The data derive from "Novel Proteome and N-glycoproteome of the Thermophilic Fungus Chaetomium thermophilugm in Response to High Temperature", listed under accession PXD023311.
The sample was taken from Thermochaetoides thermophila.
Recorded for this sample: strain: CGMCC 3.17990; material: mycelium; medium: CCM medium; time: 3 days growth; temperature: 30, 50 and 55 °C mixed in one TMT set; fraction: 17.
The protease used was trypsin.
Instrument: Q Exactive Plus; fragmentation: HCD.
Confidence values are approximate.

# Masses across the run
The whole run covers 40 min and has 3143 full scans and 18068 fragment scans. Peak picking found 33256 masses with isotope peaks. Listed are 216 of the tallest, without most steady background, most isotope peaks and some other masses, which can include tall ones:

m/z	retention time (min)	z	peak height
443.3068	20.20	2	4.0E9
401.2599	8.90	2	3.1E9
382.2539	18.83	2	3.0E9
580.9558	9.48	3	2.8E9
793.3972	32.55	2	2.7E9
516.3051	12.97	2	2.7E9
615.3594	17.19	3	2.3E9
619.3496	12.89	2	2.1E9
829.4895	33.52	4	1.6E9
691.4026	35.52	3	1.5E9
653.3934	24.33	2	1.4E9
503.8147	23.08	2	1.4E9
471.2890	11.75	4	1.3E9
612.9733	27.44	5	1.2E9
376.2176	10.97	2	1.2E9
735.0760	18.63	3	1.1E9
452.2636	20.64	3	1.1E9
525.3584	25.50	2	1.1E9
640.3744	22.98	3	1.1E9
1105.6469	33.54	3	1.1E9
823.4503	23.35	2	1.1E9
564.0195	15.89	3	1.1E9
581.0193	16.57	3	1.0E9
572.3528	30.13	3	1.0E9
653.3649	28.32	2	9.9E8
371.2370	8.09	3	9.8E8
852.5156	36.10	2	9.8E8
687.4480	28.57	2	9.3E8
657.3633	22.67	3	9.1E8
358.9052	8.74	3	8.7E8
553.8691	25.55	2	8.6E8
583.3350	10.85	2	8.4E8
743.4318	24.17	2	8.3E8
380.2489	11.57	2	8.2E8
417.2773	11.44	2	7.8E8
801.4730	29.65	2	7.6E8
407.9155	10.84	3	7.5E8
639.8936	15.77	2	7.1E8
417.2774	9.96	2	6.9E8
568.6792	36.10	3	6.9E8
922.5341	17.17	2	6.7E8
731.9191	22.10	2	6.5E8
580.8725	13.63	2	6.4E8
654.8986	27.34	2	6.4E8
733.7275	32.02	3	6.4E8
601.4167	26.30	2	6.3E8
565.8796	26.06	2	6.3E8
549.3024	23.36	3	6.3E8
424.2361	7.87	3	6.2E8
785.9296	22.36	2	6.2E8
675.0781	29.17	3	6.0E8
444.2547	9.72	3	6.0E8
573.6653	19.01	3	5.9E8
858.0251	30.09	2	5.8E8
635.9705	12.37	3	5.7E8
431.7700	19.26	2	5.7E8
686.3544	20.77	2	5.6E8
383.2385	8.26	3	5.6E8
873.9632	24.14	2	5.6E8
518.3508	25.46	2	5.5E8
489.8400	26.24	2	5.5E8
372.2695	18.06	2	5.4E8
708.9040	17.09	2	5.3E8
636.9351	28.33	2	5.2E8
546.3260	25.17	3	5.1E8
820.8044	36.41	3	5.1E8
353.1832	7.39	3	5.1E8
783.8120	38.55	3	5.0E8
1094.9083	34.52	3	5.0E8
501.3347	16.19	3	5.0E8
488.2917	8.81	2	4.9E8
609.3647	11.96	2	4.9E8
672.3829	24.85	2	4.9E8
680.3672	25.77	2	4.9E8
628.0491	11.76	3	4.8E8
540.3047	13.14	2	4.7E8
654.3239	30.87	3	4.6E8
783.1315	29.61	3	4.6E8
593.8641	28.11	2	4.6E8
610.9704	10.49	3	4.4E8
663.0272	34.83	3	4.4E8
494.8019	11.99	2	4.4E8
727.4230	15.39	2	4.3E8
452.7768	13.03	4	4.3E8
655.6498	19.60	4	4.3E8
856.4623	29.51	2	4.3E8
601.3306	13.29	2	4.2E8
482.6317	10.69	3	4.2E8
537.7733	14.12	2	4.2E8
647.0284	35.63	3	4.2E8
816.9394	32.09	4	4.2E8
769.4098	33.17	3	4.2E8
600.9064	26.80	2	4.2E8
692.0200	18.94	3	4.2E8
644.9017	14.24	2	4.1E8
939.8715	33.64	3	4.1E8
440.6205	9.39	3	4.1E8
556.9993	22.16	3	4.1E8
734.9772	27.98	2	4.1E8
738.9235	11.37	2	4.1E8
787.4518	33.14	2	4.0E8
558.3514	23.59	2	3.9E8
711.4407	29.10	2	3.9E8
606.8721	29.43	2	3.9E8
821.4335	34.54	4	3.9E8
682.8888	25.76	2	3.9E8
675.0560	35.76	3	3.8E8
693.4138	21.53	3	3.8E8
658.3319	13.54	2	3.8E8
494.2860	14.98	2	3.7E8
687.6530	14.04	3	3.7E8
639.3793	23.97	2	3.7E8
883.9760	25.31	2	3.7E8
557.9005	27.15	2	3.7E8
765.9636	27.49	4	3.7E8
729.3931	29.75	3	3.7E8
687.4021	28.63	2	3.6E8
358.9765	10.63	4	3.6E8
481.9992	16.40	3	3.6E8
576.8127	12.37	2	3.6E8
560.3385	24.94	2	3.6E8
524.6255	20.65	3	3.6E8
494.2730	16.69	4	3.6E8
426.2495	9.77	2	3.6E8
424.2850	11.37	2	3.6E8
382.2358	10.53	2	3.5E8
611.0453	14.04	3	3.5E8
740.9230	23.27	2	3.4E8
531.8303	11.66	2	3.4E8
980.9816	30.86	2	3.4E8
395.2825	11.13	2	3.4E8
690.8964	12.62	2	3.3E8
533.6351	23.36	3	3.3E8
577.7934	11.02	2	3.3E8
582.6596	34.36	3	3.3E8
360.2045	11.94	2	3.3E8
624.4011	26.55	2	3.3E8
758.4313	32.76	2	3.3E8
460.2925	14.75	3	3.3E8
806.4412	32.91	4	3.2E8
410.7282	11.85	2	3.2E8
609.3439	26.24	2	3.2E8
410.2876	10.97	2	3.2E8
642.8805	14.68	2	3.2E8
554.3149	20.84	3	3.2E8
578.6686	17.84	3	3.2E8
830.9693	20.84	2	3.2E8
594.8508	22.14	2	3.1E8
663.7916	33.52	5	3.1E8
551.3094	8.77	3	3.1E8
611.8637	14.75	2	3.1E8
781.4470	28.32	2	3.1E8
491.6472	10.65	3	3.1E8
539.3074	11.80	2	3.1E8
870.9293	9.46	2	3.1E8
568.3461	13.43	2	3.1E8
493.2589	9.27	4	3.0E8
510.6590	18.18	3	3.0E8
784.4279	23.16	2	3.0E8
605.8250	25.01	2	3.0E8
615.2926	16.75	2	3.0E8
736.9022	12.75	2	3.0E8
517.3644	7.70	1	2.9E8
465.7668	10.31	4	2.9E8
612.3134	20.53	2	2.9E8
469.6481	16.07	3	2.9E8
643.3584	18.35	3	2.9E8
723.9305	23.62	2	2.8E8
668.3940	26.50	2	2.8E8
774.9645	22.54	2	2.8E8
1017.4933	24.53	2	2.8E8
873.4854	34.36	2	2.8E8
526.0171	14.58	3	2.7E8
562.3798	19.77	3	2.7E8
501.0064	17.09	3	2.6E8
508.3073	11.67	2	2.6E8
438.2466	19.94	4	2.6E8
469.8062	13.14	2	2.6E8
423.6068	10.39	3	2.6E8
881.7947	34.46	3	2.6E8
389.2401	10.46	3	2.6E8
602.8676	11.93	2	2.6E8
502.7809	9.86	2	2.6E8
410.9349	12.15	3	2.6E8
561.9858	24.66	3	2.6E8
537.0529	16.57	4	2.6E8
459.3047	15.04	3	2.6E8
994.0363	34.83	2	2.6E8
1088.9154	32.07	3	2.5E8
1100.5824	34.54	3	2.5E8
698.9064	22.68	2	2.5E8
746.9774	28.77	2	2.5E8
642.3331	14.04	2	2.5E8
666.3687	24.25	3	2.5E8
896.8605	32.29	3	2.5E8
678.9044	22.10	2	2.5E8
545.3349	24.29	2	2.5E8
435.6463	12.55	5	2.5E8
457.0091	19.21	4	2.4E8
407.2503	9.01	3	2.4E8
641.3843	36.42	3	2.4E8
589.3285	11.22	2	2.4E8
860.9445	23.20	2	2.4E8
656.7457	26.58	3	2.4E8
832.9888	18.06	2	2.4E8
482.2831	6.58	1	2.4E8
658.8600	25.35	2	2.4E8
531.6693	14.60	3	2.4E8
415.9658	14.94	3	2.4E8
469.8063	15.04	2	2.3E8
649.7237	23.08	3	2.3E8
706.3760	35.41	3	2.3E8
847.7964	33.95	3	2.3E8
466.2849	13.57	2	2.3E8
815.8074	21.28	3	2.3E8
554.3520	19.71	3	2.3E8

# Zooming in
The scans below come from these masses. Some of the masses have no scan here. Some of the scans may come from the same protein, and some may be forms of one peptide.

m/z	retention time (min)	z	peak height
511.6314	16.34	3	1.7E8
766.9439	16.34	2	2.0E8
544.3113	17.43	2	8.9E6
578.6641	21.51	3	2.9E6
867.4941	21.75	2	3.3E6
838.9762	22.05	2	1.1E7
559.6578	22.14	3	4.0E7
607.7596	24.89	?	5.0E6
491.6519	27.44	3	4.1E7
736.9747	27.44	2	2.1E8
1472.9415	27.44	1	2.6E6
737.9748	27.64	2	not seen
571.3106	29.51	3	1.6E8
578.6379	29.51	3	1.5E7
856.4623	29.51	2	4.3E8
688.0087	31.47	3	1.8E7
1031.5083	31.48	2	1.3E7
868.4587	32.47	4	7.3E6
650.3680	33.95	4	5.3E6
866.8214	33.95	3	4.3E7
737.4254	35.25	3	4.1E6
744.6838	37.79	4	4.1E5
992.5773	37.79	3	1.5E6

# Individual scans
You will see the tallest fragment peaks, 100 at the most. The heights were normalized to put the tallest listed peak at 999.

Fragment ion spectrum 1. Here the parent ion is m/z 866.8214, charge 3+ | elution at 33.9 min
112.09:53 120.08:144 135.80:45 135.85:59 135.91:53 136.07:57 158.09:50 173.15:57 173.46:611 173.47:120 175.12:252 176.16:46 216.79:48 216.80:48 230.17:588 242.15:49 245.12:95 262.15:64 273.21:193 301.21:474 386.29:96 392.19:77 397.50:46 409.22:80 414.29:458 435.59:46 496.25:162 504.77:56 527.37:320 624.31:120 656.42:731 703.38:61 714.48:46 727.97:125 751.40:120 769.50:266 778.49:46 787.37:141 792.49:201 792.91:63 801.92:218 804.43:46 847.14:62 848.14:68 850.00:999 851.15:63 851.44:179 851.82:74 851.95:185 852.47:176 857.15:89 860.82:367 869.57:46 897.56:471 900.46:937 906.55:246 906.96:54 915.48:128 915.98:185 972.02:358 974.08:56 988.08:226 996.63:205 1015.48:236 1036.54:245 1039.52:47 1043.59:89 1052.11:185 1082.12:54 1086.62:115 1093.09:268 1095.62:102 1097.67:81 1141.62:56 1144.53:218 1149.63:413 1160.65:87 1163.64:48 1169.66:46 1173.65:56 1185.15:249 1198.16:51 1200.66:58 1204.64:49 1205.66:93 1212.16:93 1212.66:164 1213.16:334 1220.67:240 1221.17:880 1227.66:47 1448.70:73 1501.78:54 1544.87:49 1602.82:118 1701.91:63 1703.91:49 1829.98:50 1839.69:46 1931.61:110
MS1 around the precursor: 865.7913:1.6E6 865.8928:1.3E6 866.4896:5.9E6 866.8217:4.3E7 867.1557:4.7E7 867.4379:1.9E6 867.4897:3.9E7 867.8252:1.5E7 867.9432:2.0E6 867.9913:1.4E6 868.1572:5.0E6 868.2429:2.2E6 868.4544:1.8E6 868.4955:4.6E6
Fragment matches:
- y1, 175.12
- y2, 262.15
- y3, 409.22
- y4, 496.25
- y5, 624.31
- y6, 787.37
- y7, 900.46
- y8, 1015.48
- y9, 1144.53
- y10, 1501.78
- y10++, 751.40
- y11, 1602.82
- y11++, 801.92
- y12, 1701.91
- y13++, 915.48
- y14++, 972.02
- y15++, 1036.54
- y16++, 1093.09
- y17++, 1149.63
- b1, 301.21
- b2, 414.29
- b3, 527.37
- b4, 656.42
- b5, 769.50
- b6, 897.56
- b7, 996.63
- b8, 1097.67
- b9++, 727.97
- b10++, 792.49
- b11++, 850.00
- b12++, 906.55
- b13++, 988.08
- b14++, 1052.11
- b15++, 1095.62
- y1-NH3, 158.09
- y2-NH3, 245.12
- y3-NH3, 392.19
- y11-H2O++, 792.91
- b14-NH3++, 1043.59
- b15-H2O++, 1086.62
- b16-NH3++, 1160.65
- a1, 273.21
- a2, 386.29
- a6, 869.57
- p-H2O+++, 860.82
- internal LQ, 242.15
- internal TK(+229.16)ED, 703.38
- imm R-NH3, 112.09
- imm F, 120.08
- imm Y, 136.07
- whole tag, 230.17
- y13++ 13C, 915.98
Likeliest peptide: (+229.16)-ALLELQVTK(+229.16)EDLYQSFSR
Reliability: firm
From: Elongation factor 2 (CTHT_0033570, G0S5T7, Chaetomium thermophilum)

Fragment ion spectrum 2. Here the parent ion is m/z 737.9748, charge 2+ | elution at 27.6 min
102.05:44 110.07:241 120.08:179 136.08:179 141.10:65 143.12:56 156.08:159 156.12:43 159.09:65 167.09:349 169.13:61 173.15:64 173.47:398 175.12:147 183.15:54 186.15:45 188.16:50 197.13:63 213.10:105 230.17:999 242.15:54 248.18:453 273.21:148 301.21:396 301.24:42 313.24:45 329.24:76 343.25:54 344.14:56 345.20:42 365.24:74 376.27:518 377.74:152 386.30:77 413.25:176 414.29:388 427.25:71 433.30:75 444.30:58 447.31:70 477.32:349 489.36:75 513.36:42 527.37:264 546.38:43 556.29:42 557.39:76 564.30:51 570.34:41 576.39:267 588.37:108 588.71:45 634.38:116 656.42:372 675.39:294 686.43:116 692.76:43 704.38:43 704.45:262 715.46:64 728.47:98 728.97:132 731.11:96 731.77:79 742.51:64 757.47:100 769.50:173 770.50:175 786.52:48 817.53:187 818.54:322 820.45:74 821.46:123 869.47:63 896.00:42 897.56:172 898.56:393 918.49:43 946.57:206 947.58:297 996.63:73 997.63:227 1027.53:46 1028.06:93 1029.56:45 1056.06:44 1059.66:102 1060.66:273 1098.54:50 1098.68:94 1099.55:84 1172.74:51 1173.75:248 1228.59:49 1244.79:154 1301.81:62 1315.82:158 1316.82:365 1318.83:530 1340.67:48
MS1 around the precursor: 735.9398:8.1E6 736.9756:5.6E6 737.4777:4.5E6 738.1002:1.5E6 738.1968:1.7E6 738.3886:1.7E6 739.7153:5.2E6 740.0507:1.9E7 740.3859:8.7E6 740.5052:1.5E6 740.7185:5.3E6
Fragment matches:
- y1, 376.27
- y2, 477.32
- y3, 576.39
- y4, 704.45
- y5, 817.53
- y6, 946.57
- y7, 1059.66
- y8, 1172.74
- b1, 301.21
- b2, 414.29
- b3, 527.37
- b4, 656.42
- b5, 769.50
- b6, 897.56
- b7, 996.63
- a1, 273.21
- a2, 386.30
- imm E, 102.05
- whole tag, 230.17
- b5 13C, 770.50
- y5 13C, 818.54
- b6 13C, 898.56
- y6 13C, 947.58
- b7 13C, 997.63
- y7 13C, 1060.66
- y8 13C, 1173.75
Likeliest peptide: (+229.16)-ALLELQVTK(+229.16) via the M+2 peak
Reliability: firm
From: Elongation factor 2 (CTHT_0033570, G0S5T7, Chaetomium thermophilum)

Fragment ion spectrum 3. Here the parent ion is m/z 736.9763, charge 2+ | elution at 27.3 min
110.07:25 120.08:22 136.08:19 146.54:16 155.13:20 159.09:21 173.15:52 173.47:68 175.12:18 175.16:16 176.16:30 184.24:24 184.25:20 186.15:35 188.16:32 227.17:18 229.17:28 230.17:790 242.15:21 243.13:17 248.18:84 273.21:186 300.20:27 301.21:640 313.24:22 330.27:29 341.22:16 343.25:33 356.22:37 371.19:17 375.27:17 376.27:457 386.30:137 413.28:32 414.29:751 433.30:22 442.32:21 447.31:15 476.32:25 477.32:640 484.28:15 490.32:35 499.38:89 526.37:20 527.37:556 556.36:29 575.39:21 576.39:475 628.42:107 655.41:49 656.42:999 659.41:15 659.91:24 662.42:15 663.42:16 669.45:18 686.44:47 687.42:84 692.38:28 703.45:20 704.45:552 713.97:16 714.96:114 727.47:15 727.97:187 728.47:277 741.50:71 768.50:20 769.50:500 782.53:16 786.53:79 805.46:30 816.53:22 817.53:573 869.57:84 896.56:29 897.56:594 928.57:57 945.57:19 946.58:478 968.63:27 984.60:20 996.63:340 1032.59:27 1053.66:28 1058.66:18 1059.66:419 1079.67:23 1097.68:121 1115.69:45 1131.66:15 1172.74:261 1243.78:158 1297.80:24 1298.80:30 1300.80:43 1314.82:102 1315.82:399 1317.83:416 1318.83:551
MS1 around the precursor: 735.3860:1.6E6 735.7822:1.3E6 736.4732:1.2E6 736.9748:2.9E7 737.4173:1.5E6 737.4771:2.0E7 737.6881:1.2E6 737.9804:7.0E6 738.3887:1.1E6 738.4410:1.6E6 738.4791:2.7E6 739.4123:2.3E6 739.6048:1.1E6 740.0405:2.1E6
Relative to scan 1, this peptide measures about 1125.50 Da lighter. Recurring here: that scan's b1, b2, b3, b4, b5, b6, b7 and b8. Shifted by that mass: scan 1's y10 to 376.27 (y1 here), y11 to 477.32 (y2 here), y12 to 576.39 (y3 here).
Fragment matches:
- y1, 376.27
- y2, 477.32
- y3, 576.39
- y4, 704.45
- y5, 817.53
- y6, 946.58
- y7, 1059.66
- y8, 1172.74
- b1, 301.21
- b2, 414.29
- b3, 527.37
- b4, 656.42
- b5, 769.50
- b6, 897.56
- b7, 996.63
- b8, 1097.68
- y4-H2O, 686.44
- y4-NH3, 687.42
- y6-H2O, 928.57
- b8-H2O, 1079.67
- a1, 273.21
- a2, 386.30
- a3, 499.38
- a4, 628.42
- a5, 741.50
- a6, 869.57
- a7, 968.63
- p-H2O++, 727.97
- p-NH3++, 728.47
- internal LL, 227.17
- internal LQ, 242.15
- internal LE, 243.13
- internal LQV, 341.22
- internal LLE, 356.22
- internal ELQ, 371.19
- internal LELQ, 484.28
- whole tag, 230.17
Likeliest peptide: (+229.16)-ALLELQVTK(+229.16)
Reliability: firm
From: Elongation factor 2 (CTHT_0033570, G0S5T7, Chaetomium thermophilum)

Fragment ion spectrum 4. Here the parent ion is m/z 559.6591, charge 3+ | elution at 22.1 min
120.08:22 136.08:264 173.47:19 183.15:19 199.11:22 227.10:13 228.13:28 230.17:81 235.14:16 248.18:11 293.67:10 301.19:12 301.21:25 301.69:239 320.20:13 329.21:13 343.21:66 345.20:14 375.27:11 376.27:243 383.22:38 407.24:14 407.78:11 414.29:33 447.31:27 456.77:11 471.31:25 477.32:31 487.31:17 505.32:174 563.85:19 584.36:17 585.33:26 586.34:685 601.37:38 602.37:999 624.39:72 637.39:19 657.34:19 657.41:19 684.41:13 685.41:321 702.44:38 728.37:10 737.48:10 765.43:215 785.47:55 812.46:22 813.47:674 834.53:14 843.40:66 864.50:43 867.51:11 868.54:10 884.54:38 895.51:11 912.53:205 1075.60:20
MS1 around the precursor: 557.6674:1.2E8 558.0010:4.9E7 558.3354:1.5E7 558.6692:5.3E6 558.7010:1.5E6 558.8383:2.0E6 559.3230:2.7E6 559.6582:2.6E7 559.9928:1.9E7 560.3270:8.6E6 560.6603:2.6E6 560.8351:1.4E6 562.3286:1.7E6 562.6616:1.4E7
Fragment matches:
- y1, 376.27
- y2, 505.32
- y3, 602.37
- y3++, 301.69
- y4, 765.43
- y4++, 383.22
- y5, 864.50
- b1, 301.21
- b2, 414.29
- b3, 471.31
- b4, 586.34
- b5, 685.41
- b6, 813.47
- b7, 912.53
- b8, 1075.60
- y2-H2O, 487.31
- y3-H2O, 584.36
- b7-NH3, 895.51
- a5, 657.41
- a6, 785.47
- a7, 884.54
- internal PE-CO, 199.11
- internal PE, 227.10
- internal VQ, 228.13
- imm Y, 136.08
- whole tag, 230.17
Likeliest peptide: (+229.16)-ALGDVQVYPEK(+229.16)
Reliability: firm
From: Elongation factor 2 (CTHT_0033570, G0S5T7, Chaetomium thermophilum)
Likely interfering peptide: (+229.16)-DPTNADPIFTK(+229.16), 3+, precursor 559.65. Ions: y2 477.32, y3 624.39, b4 657.34, b5 728.37, y4 737.48, y5 834.53, b6 843.40

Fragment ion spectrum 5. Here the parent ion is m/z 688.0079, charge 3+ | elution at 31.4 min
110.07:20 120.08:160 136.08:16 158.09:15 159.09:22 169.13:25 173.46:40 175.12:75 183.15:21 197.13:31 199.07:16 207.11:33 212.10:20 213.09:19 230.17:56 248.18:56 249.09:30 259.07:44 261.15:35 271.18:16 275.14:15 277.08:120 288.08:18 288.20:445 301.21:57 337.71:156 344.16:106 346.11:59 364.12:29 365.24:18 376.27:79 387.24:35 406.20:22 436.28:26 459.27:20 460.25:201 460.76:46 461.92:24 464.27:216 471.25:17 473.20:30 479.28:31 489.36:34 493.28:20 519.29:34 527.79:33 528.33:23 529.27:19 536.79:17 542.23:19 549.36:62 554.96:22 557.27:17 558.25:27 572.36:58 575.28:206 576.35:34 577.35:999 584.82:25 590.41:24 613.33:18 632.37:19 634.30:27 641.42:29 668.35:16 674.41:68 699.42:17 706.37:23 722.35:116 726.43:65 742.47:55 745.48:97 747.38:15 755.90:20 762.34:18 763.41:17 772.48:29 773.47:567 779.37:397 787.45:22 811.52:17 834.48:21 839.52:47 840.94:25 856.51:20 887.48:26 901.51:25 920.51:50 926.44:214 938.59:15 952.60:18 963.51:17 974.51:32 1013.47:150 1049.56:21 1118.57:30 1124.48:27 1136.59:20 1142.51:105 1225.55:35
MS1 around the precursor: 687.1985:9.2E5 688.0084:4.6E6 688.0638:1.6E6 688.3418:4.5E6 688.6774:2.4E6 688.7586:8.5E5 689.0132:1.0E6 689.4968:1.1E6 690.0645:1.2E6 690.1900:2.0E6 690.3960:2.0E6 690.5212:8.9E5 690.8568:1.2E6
Fragment matches:
- y1, 175.12
- y2, 288.20
- y4, 460.25
- y5, 575.28
- y6, 722.35
- y7, 779.37
- y8, 926.44
- y9, 1013.47
- y10, 1142.51
- b1, 301.21
- b2, 464.27
- b3, 577.35
- b4, 674.41
- b5, 773.47
- b6, 920.51
- b7, 1049.56
- b8, 1136.59
- y1-NH3, 158.09
- y2-NH3, 271.18
- y5-H2O, 557.27
- y5-NH3, 558.25
- y7-NH3, 762.34
- y11-CH4SO, 1225.55
- b6-CH4SO, 856.51
- b8-H2O, 1118.57
- a2, 436.28
- a3, 549.36
- a5, 745.48
- internal PV-CO, 169.13
- internal PV, 197.13
- internal M(+15.99)E-CO, 249.09
- internal M(+15.99)E-H2O, 259.07
- internal M(+15.99)E, 277.08
- internal N(+0.98)GD, 288.08
- internal PVM(+15.99), 344.16
- internal M(+15.99)ES-H2O, 346.11
- internal M(+15.99)ES, 364.12
- internal PVM(+15.99)E, 473.20
- imm F, 120.08
- imm Y, 136.08
- whole tag, 230.17
Likeliest peptide: (+229.16)-AYLPVM(+15.99)ESFGFN(+0.98)GDLR
Reliability: firm
From: Elongation factor 2 (CTHT_0033570, G0S5T7, Chaetomium thermophilum)

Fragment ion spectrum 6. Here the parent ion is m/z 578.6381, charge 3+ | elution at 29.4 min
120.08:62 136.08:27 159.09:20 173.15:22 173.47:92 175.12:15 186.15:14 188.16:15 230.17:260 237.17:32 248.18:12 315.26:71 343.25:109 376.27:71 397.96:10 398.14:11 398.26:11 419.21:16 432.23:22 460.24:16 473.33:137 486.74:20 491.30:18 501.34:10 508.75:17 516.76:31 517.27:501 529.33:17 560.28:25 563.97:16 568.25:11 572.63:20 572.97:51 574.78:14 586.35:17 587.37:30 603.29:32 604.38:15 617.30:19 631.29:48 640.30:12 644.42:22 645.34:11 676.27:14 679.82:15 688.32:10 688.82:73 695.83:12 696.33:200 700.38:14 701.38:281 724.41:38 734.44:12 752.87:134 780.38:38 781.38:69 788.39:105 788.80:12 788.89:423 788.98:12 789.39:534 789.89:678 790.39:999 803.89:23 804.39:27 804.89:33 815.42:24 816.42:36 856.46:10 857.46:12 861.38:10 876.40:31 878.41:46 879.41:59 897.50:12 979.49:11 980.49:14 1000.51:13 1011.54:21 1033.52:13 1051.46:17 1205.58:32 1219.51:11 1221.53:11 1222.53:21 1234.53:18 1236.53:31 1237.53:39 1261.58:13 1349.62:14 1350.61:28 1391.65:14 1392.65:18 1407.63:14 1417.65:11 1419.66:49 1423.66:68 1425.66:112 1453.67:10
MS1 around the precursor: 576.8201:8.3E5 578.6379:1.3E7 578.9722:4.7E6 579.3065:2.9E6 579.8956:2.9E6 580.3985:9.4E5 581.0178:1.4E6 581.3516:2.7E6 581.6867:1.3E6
Fragment matches: no assignments
Likeliest peptide: unassigned

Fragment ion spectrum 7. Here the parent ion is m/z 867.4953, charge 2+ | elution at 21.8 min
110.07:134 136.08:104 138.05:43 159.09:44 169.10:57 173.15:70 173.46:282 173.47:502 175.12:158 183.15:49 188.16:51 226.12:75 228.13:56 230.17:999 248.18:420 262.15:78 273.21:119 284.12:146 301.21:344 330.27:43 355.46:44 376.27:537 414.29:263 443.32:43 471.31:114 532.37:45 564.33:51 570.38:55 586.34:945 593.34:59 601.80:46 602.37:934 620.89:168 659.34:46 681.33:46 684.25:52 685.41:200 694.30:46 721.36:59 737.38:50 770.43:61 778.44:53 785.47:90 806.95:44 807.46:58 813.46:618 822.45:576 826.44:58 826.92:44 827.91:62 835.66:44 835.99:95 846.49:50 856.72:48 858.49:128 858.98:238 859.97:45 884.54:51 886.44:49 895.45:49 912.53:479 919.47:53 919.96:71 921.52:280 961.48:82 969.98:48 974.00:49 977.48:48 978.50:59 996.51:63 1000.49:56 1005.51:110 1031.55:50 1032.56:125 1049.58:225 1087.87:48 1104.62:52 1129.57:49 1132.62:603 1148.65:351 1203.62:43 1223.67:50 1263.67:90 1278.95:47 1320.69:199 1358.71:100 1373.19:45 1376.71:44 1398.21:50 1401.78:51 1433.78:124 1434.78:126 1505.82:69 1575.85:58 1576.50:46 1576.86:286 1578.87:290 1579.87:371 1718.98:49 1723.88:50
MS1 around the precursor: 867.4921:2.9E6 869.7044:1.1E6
Fragment matches: no assignments
Likeliest peptide: no peptide assigned

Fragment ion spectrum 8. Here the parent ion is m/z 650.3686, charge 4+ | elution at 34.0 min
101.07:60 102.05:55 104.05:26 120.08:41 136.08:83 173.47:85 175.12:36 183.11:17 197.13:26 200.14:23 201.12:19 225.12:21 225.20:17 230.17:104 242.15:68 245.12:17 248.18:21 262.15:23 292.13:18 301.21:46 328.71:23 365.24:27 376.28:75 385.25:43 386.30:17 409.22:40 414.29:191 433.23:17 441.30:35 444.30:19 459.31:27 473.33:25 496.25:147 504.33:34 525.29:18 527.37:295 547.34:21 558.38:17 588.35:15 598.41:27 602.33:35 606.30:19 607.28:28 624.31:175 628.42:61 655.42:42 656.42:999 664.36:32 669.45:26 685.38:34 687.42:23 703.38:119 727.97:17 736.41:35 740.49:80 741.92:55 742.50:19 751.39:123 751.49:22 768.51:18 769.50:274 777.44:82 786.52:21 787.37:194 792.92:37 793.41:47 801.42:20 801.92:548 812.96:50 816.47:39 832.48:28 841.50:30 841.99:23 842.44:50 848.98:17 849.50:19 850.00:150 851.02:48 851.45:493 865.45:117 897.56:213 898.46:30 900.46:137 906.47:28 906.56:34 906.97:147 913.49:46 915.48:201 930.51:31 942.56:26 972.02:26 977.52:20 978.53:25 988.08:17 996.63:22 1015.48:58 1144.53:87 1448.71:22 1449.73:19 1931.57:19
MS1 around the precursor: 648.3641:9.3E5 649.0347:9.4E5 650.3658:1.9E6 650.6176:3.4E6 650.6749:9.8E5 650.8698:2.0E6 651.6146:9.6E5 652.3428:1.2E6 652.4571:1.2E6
The same neutral mass as scan 1, at another charge and at about the same time. The peaks in common include scan 1's y6, y7, y8, y9, y10++, y11++, y13++ and y14++.
Fragment matches:
- y1, 175.12
- y2, 262.15
- y3, 409.22
- y4, 496.25
- y5, 624.31
- y6, 787.37
- y7, 900.46
- y8, 1015.48
- y9, 1144.53
- y10++, 751.39
- y11++, 801.92
- y12++, 851.45
- y13++, 915.48
- y14++, 972.02
- b1, 301.21
- b2, 414.29
- b3, 527.37
- b4, 656.42
- b5, 769.50
- b6, 897.56
- b7, 996.63
- b9++, 727.97
- b11++, 850.00
- b13++, 988.08
- y2-NH3, 245.12
- y5-H2O, 606.30
- y5-NH3, 607.28
- y11-H2O++, 792.92
- y11-NH3++, 793.41
- y12-H2O++, 842.44
- y13-H2O++, 906.47
- y13-NH3++, 906.97
- b5-H2O, 751.49
- a2, 386.30
- a4, 628.42
- internal VT-H2O, 183.11
- internal VT, 201.12
- internal LQ, 242.15
- internal YQ, 292.13
- internal TK(+229.16)-H2O, 441.30
- internal TK(+229.16), 459.31
- internal VTK(+229.16), 558.38
- internal TK(+229.16)E, 588.35
- internal K(+229.16)ED, 602.33
- internal VTK(+229.16)E, 687.42
- internal TK(+229.16)ED, 703.38
- imm Q, 101.07
- imm E, 102.05
- imm F, 120.08
- imm Y, 136.08
- whole tag, 230.17
Likeliest peptide: (+229.16)-ALLELQVTK(+229.16)EDLYQSFSR
Reliability: firm
From: Elongation factor 2 (CTHT_0033570, G0S5T7, Chaetomium thermophilum)

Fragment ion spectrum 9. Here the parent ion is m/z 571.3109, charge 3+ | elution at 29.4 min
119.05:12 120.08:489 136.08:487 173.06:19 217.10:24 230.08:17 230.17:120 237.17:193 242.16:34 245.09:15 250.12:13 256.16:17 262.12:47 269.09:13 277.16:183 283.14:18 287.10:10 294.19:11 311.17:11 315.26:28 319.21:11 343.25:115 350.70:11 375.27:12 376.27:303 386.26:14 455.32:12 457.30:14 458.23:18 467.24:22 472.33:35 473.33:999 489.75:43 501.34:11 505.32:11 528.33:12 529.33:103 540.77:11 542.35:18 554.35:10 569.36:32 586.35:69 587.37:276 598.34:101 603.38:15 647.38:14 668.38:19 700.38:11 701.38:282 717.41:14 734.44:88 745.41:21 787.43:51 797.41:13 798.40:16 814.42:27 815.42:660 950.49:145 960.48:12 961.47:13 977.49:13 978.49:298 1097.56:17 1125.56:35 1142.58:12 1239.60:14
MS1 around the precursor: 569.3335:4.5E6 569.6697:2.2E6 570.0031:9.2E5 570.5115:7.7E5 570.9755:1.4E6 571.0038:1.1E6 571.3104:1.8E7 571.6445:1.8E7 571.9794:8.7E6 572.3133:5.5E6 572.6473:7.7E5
Fragment matches:
- y1, 376.27
- y2, 473.33
- y2++, 237.17
- y3, 587.37
- y3++, 294.19
- y4, 734.44
- b1, 343.25
- b2, 529.33
- b3, 586.35
- b4, 701.38
- b5, 815.42
- b6, 978.49
- b7, 1125.56
- b8, 1239.60
- y2-H2O, 455.32
- y3-H2O, 569.36
- y4-NH3, 717.41
- b5-H2O, 797.41
- b5-NH3, 798.40
- b6-H2O, 960.48
- b6-NH3, 961.47
- a1, 315.26
- a2, 501.34
- a5, 787.43
- a6, 950.49
- a7, 1097.56
- internal GD, 173.06
- internal DN, 230.08
- internal FN, 262.12
- internal GDN, 287.10
- imm F, 120.08
- imm Y, 136.08
- whole tag, 230.17
Likeliest peptide: (+229.16)-LWGDNYFNPK(+229.16)
Reliability: firm
From: Elongation factor 2 (CTHT_0033570, G0S5T7, Chaetomium thermophilum)

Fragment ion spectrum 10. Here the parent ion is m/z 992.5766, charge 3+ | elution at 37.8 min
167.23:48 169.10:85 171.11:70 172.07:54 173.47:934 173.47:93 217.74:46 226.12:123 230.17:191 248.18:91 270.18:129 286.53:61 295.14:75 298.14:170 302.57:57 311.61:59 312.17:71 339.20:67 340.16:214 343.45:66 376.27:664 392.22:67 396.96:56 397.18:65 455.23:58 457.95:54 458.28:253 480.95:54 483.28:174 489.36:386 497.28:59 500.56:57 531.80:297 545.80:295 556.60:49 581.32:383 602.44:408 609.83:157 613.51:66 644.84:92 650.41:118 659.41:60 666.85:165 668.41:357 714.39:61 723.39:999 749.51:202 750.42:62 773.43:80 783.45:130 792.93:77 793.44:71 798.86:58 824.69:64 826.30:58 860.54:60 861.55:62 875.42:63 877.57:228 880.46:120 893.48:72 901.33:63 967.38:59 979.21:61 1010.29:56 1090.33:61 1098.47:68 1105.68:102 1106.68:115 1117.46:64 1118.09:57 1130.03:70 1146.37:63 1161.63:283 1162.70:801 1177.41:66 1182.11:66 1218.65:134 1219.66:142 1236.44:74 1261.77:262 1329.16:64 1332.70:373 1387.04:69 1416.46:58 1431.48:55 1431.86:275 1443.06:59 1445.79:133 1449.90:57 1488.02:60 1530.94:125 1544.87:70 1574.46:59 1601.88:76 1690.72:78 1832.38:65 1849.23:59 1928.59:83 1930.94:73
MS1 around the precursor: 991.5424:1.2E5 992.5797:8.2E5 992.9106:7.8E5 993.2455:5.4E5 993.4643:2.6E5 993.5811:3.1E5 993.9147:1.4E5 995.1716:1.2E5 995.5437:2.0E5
Fragment matches:
- y1, 376.27
- y2, 489.36
- y3, 602.44
- y4, 749.51
- y5, 877.57
- y7, 1105.68
- y8, 1162.70
- y9, 1261.77
- y11, 1431.86
- y12, 1530.94
- b2, 458.28
- b4, 668.41
- b5, 783.45
- b6, 880.46
- b9, 1161.63
- b10, 1218.65
- b11, 1332.70
- b12, 1445.79
- b13, 1544.87
- b14, 1601.88
- y5-NH3, 860.54
- b4-H2O, 650.41
- internal PAG, 226.12
- internal IVG, 270.18
- internal LPAG, 339.20
- internal PAGN, 340.16
- whole tag, 230.17
- y5-NH3 13C, 861.55
- y7 13C, 1106.68
- b10 13C, 1219.66
Likeliest peptide: (+229.16)-VEPIDD(-18.01)LPAGNIVGLVGIDQFLLK(+229.16)
Reliability: good
From: Elongation factor 2 (CTHT_0033570, G0S5T7, Chaetomium thermophilum)

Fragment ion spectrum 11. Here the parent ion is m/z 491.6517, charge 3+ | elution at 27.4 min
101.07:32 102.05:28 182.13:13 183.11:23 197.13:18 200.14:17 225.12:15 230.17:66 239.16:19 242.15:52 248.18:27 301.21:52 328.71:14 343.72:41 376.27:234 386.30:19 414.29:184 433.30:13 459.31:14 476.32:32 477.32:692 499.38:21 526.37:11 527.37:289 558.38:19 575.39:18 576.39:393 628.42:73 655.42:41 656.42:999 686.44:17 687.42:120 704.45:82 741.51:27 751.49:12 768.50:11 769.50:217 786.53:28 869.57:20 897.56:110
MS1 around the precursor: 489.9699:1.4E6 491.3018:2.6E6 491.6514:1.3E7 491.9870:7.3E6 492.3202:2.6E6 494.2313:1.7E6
Same neutral mass as scan 3, in a different charge state and at about the same time. Recurring here: that scan's b3, b4, b5, b6, y1, y2, y3 and y4.
Fragment matches:
- y1, 376.27
- y2, 477.32
- y2++, 239.16
- y3, 576.39
- y4, 704.45
- b1, 301.21
- b2, 414.29
- b3, 527.37
- b4, 656.42
- b5, 769.50
- b6, 897.56
- y2-H2O, 459.31
- y3-H2O, 558.38
- y4-H2O, 686.44
- y4-NH3, 687.42
- y4-H2O++, 343.72
- b5-H2O, 751.49
- a2, 386.30
- a3, 499.38
- a4, 628.42
- a5, 741.51
- a6, 869.57
- internal LQ, 242.15
- imm Q, 101.07
- imm E, 102.05
- whole tag, 230.17
Likeliest peptide: (+229.16)-ALLELQVTK(+229.16)
Reliability: firm
From: Elongation factor 2 (CTHT_0033570, G0S5T7, Chaetomium thermophilum)

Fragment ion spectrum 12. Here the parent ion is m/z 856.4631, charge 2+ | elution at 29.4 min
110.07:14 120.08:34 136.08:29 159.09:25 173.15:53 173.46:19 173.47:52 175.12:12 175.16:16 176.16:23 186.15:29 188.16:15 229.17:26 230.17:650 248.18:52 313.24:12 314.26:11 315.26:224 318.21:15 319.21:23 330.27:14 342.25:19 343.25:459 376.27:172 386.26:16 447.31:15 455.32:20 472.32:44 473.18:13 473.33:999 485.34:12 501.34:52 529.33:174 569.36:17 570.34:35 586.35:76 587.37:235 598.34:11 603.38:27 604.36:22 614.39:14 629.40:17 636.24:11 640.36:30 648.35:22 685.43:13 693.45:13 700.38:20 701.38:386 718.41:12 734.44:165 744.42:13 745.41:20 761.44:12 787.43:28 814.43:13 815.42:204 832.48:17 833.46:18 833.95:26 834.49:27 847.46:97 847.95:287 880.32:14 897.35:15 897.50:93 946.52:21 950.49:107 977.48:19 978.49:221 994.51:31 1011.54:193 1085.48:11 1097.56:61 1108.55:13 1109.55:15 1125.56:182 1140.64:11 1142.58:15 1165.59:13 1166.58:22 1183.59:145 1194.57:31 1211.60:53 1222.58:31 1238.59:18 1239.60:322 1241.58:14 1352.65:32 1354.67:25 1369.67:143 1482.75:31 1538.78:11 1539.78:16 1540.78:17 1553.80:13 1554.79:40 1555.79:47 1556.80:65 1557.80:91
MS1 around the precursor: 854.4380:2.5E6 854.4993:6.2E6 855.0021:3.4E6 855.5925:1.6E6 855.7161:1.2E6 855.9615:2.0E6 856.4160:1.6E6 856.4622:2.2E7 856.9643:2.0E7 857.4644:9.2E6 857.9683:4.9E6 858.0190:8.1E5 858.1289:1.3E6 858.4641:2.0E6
Same neutral mass as scan 9, at another charge and at about the same time. Shared peaks include that scan's b5, b6, b7, b8, y1, y2, y3 and y4.
Fragment matches:
- y1, 376.27
- y2, 473.33
- y3, 587.37
- y4, 734.44
- y5, 897.50
- y6, 1011.54
- y8, 1183.59
- y9, 1369.67
- b1, 343.25
- b2, 529.33
- b3, 586.35
- b4, 701.38
- b5, 815.42
- b6, 978.49
- b7, 1125.56
- b8, 1239.60
- y2-H2O, 455.32
- y3-H2O, 569.36
- y3-NH3, 570.34
- y6-NH3, 994.51
- y7-NH3, 1109.55
- y8-NH3, 1166.58
- y9-NH3, 1352.65
- b8-NH3, 1222.58
- a1, 315.26
- a2, 501.34
- a5, 787.43
- a6, 950.49
- a7, 1097.56
- a8, 1211.60
- p-H2O++, 847.46
- p-NH3++, 847.95
- internal WGDN, 473.18
- imm F, 120.08
- imm Y, 136.08
- imm W, 159.09
- whole tag, 230.17
Likeliest peptide: (+229.16)-LWGDNYFNPK(+229.16)
Reliability: firm
From: Elongation factor 2 (CTHT_0033570, G0S5T7, Chaetomium thermophilum)

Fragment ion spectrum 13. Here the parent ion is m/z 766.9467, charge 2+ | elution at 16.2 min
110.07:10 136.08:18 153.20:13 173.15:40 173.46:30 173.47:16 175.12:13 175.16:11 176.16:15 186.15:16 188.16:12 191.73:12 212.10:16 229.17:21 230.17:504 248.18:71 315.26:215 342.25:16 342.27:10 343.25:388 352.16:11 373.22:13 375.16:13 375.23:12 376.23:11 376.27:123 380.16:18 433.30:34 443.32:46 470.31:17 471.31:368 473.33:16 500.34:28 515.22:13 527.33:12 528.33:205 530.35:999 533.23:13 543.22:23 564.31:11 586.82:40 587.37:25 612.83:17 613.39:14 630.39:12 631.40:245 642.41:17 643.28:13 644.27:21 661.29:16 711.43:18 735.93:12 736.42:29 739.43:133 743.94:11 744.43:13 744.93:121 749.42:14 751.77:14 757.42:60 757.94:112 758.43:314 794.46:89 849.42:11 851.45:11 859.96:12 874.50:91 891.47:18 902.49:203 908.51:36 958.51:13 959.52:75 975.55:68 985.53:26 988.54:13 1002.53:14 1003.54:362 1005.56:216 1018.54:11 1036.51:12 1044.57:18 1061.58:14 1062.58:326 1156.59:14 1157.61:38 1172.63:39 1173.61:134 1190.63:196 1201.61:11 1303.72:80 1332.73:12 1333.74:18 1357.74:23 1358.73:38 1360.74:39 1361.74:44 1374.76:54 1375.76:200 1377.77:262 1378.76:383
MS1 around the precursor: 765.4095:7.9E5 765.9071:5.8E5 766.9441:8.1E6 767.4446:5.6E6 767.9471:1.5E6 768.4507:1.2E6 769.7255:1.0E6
Fragment matches:
- y1, 376.27
- y2, 433.30
- y3, 530.35
- y4, 631.40
- y5, 794.46
- y6, 908.51
- y7, 1005.56
- y8, 1062.58
- y9, 1190.63
- b1, 343.25
- b2, 471.31
- b3, 528.33
- b5, 739.43
- b6, 902.49
- b7, 1003.54
- b9, 1157.61
- y4-H2O, 613.39
- y6-NH3, 891.47
- y7-NH3, 988.54
- y8-H2O, 1044.57
- y9-H2O, 1172.63
- y9-NH3, 1173.61
- y9-H2O++, 586.82
- b7-H2O, 985.53
- a1, 315.26
- a2, 443.32
- a3, 500.34
- a5, 711.43
- a6, 874.50
- a7, 975.55
- p-H2O++, 757.94
- p-NH3++, 758.43
- internal PN, 212.10
- internal PNY, 375.16
- imm Y, 136.08
- whole tag, 230.17
Likeliest peptide: (+229.16)-IQGPNYTPGK(+229.16)
Reliability: firm
From: Elongation factor 2 (CTHT_0033570, G0S5T7, Chaetomium thermophilum)

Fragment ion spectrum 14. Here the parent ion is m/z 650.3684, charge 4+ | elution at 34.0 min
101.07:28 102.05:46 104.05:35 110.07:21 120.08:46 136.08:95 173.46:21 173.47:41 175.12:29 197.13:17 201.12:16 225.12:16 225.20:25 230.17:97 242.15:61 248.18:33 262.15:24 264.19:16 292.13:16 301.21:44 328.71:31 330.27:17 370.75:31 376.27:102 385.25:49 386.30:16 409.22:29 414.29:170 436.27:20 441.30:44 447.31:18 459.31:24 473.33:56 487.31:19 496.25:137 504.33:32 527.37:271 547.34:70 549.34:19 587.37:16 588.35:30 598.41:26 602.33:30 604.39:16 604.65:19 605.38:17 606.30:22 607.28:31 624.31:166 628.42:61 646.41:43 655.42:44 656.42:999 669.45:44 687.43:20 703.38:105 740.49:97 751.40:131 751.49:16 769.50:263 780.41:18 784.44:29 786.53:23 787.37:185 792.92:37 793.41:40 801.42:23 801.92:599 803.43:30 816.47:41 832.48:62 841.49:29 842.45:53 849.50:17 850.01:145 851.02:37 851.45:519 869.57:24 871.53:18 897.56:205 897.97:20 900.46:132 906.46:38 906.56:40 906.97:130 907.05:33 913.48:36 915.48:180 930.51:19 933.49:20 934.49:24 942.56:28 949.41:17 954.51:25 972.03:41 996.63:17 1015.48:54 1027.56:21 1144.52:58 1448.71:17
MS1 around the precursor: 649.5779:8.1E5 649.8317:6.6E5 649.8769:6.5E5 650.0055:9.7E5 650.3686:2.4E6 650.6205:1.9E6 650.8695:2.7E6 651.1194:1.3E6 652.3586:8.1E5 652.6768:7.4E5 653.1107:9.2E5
Same precursor as scan 8 and at about the same time. Shared peaks include that scan's y7, y8, y9, y10++, y11++, y12++, y13++ and y14++.
Fragment matches:
- y1, 175.12
- y2, 262.15
- y3, 409.22
- y4, 496.25
- y5, 624.31
- y6, 787.37
- y7, 900.46
- y8, 1015.48
- y9, 1144.52
- y10++, 751.40
- y11++, 801.92
- y12++, 851.45
- y13++, 915.48
- y14++, 972.03
- b1, 301.21
- b2, 414.29
- b3, 527.37
- b4, 656.42
- b5, 769.50
- b6, 897.56
- b7, 996.63
- b11++, 850.01
- y5-H2O, 606.30
- y5-NH3, 607.28
- y11-H2O++, 792.92
- y11-NH3++, 793.41
- y12-H2O++, 842.45
- y13-NH3++, 906.97
- b5-H2O, 751.49
- b11-NH3++, 841.49
- a2, 386.30
- a4, 628.42
- a6, 869.57
- internal VT, 201.12
- internal LQ, 242.15
- internal YQ, 292.13
- internal TK(+229.16)-H2O, 441.30
- internal TK(+229.16), 459.31
- internal K(+229.16)E, 487.31
- internal TK(+229.16)E, 588.35
- internal K(+229.16)ED, 602.33
- internal VTK(+229.16)E, 687.43
- internal TK(+229.16)ED, 703.38
- imm Q, 101.07
- imm E, 102.05
- imm F, 120.08
- imm Y, 136.08
- whole tag, 230.17
Likeliest peptide: (+229.16)-ALLELQVTK(+229.16)EDLYQSFSR
Reliability: firm
From: Elongation factor 2 (CTHT_0033570, G0S5T7, Chaetomium thermophilum)

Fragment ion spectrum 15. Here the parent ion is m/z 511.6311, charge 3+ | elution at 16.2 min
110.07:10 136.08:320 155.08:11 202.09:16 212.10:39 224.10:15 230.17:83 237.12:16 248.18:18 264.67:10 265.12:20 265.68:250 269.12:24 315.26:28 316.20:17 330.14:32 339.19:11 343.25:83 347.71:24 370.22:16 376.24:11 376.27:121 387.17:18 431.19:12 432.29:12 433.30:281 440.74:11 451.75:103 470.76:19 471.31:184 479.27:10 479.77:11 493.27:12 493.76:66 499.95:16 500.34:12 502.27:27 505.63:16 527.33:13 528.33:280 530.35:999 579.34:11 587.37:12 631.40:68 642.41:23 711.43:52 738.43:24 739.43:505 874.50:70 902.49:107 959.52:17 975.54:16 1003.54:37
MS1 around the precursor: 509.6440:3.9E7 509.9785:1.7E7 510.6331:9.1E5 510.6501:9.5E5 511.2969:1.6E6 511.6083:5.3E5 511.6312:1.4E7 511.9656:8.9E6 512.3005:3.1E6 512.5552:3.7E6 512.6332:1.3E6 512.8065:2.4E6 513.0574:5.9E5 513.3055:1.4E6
The same neutral mass as scan 13, in a different charge state and at about the same time. Shared peaks include scan 13's b3, b5, b6, b7, y1, y2, y3 and y4.
Fragment matches:
- y1, 376.27
- y2, 433.30
- y3, 530.35
- y3++, 265.68
- y4, 631.40
- y4++, 316.20
- b1, 343.25
- b2, 471.31
- b3, 528.33
- b5, 739.43
- b6, 902.49
- b7, 1003.54
- a1, 315.26
- a3, 500.34
- a5, 711.43
- a6, 874.50
- a7, 975.54
- p-H2O+++, 505.63
- internal GP, 155.08
- internal PN, 212.10
- internal YT-CO, 237.12
- internal YT, 265.12
- internal GPN, 269.12
- imm Y, 136.08
- whole tag, 230.17
Likeliest peptide: (+229.16)-IQGPNYTPGK(+229.16)
Reliability: firm
From: Elongation factor 2 (CTHT_0033570, G0S5T7, Chaetomium thermophilum)

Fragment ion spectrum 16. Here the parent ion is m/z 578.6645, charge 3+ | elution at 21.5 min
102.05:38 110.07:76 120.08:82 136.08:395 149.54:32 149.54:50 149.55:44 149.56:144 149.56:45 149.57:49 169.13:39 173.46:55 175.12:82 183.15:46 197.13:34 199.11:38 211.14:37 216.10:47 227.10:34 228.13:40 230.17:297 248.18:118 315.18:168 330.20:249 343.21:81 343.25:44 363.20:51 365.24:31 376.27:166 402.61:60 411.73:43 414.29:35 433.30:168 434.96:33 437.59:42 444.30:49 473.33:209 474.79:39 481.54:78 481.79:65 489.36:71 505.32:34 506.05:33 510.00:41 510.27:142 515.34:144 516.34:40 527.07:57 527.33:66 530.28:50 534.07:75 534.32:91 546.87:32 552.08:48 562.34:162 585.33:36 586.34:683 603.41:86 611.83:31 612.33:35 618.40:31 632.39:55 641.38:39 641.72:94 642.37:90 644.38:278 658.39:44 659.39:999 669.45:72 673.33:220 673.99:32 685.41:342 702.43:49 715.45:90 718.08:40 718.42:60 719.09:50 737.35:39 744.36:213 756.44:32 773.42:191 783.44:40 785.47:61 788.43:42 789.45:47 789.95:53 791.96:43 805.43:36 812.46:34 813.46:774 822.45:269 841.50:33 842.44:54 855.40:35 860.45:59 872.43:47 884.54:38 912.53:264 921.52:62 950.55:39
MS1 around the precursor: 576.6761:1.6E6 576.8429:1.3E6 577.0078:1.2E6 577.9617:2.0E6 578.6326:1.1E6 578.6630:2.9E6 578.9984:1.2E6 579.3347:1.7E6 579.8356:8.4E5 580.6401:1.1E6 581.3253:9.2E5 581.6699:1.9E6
Against scan 4, this peptide measures about 57.02 Da heavier. The peaks in common include that scan's b2, b4, b5, b6, b7 and y1. Moved by the same mass, divided by the ion's charge: that scan's y2 to 562.34, y3 to 659.39, y3++ to 330.20, y4 to 822.45, y4++ to 411.73.
Fragment matches:
- y1, 376.27
- y2, 562.34
- y3, 659.39
- y3++, 330.20
- y4, 822.45
- y4++, 411.73
- y5, 921.52
- b2, 414.29
- b4, 586.34
- b5, 685.41
- b6, 813.46
- b7, 912.53
- y3-H2O, 641.38
- y3-NH3, 642.37
- y4-NH3, 805.43
- a6, 785.47
- a7, 884.54
- internal VQ, 228.13
- imm Y, 136.08
- whole tag, 230.17
Likeliest peptide: (+229.16)-ALGDVQVYPE(+57.02)K(+229.16)
Reliability: fair
From: Elongation factor 2 (CTHT_0033570, G0S5T7, Chaetomium thermophilum), if the peptide is right

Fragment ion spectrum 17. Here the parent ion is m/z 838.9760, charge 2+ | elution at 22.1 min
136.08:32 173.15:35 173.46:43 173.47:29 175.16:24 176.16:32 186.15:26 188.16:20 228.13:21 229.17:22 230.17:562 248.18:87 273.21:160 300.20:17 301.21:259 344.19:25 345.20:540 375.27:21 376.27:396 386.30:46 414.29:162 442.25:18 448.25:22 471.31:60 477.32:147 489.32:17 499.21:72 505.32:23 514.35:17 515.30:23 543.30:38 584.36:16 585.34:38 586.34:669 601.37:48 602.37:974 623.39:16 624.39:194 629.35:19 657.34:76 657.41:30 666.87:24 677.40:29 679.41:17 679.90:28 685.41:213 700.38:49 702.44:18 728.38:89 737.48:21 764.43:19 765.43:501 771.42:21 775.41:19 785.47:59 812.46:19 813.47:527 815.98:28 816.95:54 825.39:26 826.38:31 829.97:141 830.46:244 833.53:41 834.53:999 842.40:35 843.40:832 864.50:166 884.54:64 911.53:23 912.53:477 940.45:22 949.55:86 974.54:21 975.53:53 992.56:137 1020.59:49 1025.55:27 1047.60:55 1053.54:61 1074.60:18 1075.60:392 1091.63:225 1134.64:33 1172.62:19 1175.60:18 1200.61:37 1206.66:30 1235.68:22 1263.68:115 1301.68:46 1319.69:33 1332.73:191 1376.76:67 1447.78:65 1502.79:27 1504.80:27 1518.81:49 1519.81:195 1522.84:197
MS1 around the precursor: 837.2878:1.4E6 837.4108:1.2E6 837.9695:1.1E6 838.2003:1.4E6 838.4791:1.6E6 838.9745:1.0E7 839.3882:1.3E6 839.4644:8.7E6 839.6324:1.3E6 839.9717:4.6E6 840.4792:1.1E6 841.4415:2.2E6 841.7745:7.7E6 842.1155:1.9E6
Same neutral mass as scan 4, in a different charge state and at about the same time. Shared peaks include scan 4's b6, b7, b8, y1, y2, y3, y4 and y5.
Fragment matches:
- y1, 376.27
- y2, 505.32
- y3, 602.37
- y4, 765.43
- y5, 864.50
- y6, 992.56
- y7, 1091.63
- y8, 1206.66
- y9, 1263.68
- y10, 1376.76
- b1, 301.21
- b2, 414.29
- b3, 471.31
- b4, 586.34
- b5, 685.41
- b6, 813.47
- b7, 912.53
- b8, 1075.60
- b10, 1301.68
- y3-H2O, 584.36
- y6-H2O, 974.54
- y6-NH3, 975.53
- y7-NH3, 1074.60
- a1, 273.21
- a2, 386.30
- a5, 657.41
- a6, 785.47
- a7, 884.54
- a8, 1047.60
- p-NH3++, 830.46
- internal VQ, 228.13
- imm Y, 136.08
- whole tag, 230.17
Likeliest peptide: (+229.16)-ALGDVQVYPEK(+229.16)
Reliability: good
From: Elongation factor 2 (CTHT_0033570, G0S5T7, Chaetomium thermophilum)
Likely interfering peptide: (+229.16)-DPTNADPIFTK(+229.16), 2+, precursor 838.97. Ions: b2 442.25, y2 477.32, b3 543.30, y3 624.39, b4 657.34, b5 728.38, y4 737.48, y5 834.53, b6 843.40, b7 940.45, y6 949.55, y7 1020.59, b8 1053.54, y8 1134.64, b9 1200.61, y9 1235.68, y10 1332.73

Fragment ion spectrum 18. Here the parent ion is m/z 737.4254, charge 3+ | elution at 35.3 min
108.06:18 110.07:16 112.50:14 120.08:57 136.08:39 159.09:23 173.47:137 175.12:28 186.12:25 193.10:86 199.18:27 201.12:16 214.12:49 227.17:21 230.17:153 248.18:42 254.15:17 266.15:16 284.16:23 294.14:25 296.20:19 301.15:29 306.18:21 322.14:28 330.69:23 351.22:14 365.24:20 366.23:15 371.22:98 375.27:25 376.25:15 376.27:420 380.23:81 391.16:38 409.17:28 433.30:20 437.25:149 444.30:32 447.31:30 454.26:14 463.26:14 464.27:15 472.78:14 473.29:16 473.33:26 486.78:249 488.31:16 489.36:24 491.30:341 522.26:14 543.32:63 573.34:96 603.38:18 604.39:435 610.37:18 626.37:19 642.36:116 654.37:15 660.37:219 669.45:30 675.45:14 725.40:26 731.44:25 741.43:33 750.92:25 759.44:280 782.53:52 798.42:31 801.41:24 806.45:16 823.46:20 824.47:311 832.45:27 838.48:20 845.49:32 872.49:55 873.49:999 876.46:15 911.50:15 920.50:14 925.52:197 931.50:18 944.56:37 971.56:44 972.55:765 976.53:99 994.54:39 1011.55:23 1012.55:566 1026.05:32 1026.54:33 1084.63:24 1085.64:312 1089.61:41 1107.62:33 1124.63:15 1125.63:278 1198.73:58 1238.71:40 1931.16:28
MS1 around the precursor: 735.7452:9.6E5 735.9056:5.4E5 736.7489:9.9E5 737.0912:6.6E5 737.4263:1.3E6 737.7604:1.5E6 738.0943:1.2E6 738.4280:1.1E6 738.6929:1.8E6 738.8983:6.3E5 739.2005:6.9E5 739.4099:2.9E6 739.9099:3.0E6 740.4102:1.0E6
Fragment matches: no assignments
Likeliest peptide: no reliable match

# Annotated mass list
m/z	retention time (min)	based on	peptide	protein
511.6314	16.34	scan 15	(+229.16)-IQGPNYTPGK(+229.16)	Elongation factor 2 (G0S5T7)
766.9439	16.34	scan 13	(+229.16)-IQGPNYTPGK(+229.16)	Elongation factor 2 (G0S5T7)
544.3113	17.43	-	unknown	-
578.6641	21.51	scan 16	(+229.16)-ALGDVQVYPE(+57.02)K(+229.16) (uncertain)	Elongation factor 2 (G0S5T7), if the peptide is right
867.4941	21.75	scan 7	unknown	-
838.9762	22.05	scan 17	(+229.16)-ALGDVQVYPEK(+229.16)	Elongation factor 2 (G0S5T7)
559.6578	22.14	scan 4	(+229.16)-ALGDVQVYPEK(+229.16)	Elongation factor 2 (G0S5T7)
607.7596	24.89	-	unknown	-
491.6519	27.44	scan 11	(+229.16)-ALLELQVTK(+229.16)	Elongation factor 2 (G0S5T7)
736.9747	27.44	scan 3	(+229.16)-ALLELQVTK(+229.16)	Elongation factor 2 (G0S5T7)
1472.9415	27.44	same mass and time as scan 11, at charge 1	(+229.16)-ALLELQVTK(+229.16)	Elongation factor 2 (G0S5T7)
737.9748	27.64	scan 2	(+229.16)-ALLELQVTK(+229.16) via the M+2 peak	Elongation factor 2 (G0S5T7)
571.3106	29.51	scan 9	(+229.16)-LWGDNYFNPK(+229.16)	Elongation factor 2 (G0S5T7)
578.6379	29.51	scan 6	unknown	-
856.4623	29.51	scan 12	(+229.16)-LWGDNYFNPK(+229.16)	Elongation factor 2 (G0S5T7)
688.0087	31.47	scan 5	(+229.16)-AYLPVM(+15.99)ESFGFN(+0.98)GDLR	Elongation factor 2 (G0S5T7)
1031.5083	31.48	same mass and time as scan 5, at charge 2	(+229.16)-AYLPVM(+15.99)ESFGFN(+0.98)GDLR	Elongation factor 2 (G0S5T7)
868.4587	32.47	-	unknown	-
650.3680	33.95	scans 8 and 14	(+229.16)-ALLELQVTK(+229.16)EDLYQSFSR	Elongation factor 2 (G0S5T7)
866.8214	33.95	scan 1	(+229.16)-ALLELQVTK(+229.16)EDLYQSFSR	Elongation factor 2 (G0S5T7)
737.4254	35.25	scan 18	unknown	-
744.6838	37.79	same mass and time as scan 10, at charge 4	(+229.16)-VEPIDD(-18.01)LPAGNIVGLVGIDQFLLK(+229.16)	Elongation factor 2 (G0S5T7)
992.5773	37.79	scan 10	(+229.16)-VEPIDD(-18.01)LPAGNIVGLVGIDQFLLK(+229.16)	Elongation factor 2 (G0S5T7)

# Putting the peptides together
- Scans 1, 2, 3, 4, 5, 8, 9, 10, 11, 12, 13, 14, 15 and 17: 7 peptides of Elongation factor 2 (CTHT_0033570, G0S5T7, Chaetomium thermophilum). These scans cover residues 165-182, 198-208, 246-255, 415-424, 444-467 and 772-787 of its 845 residues. Scan 16 may belong here too.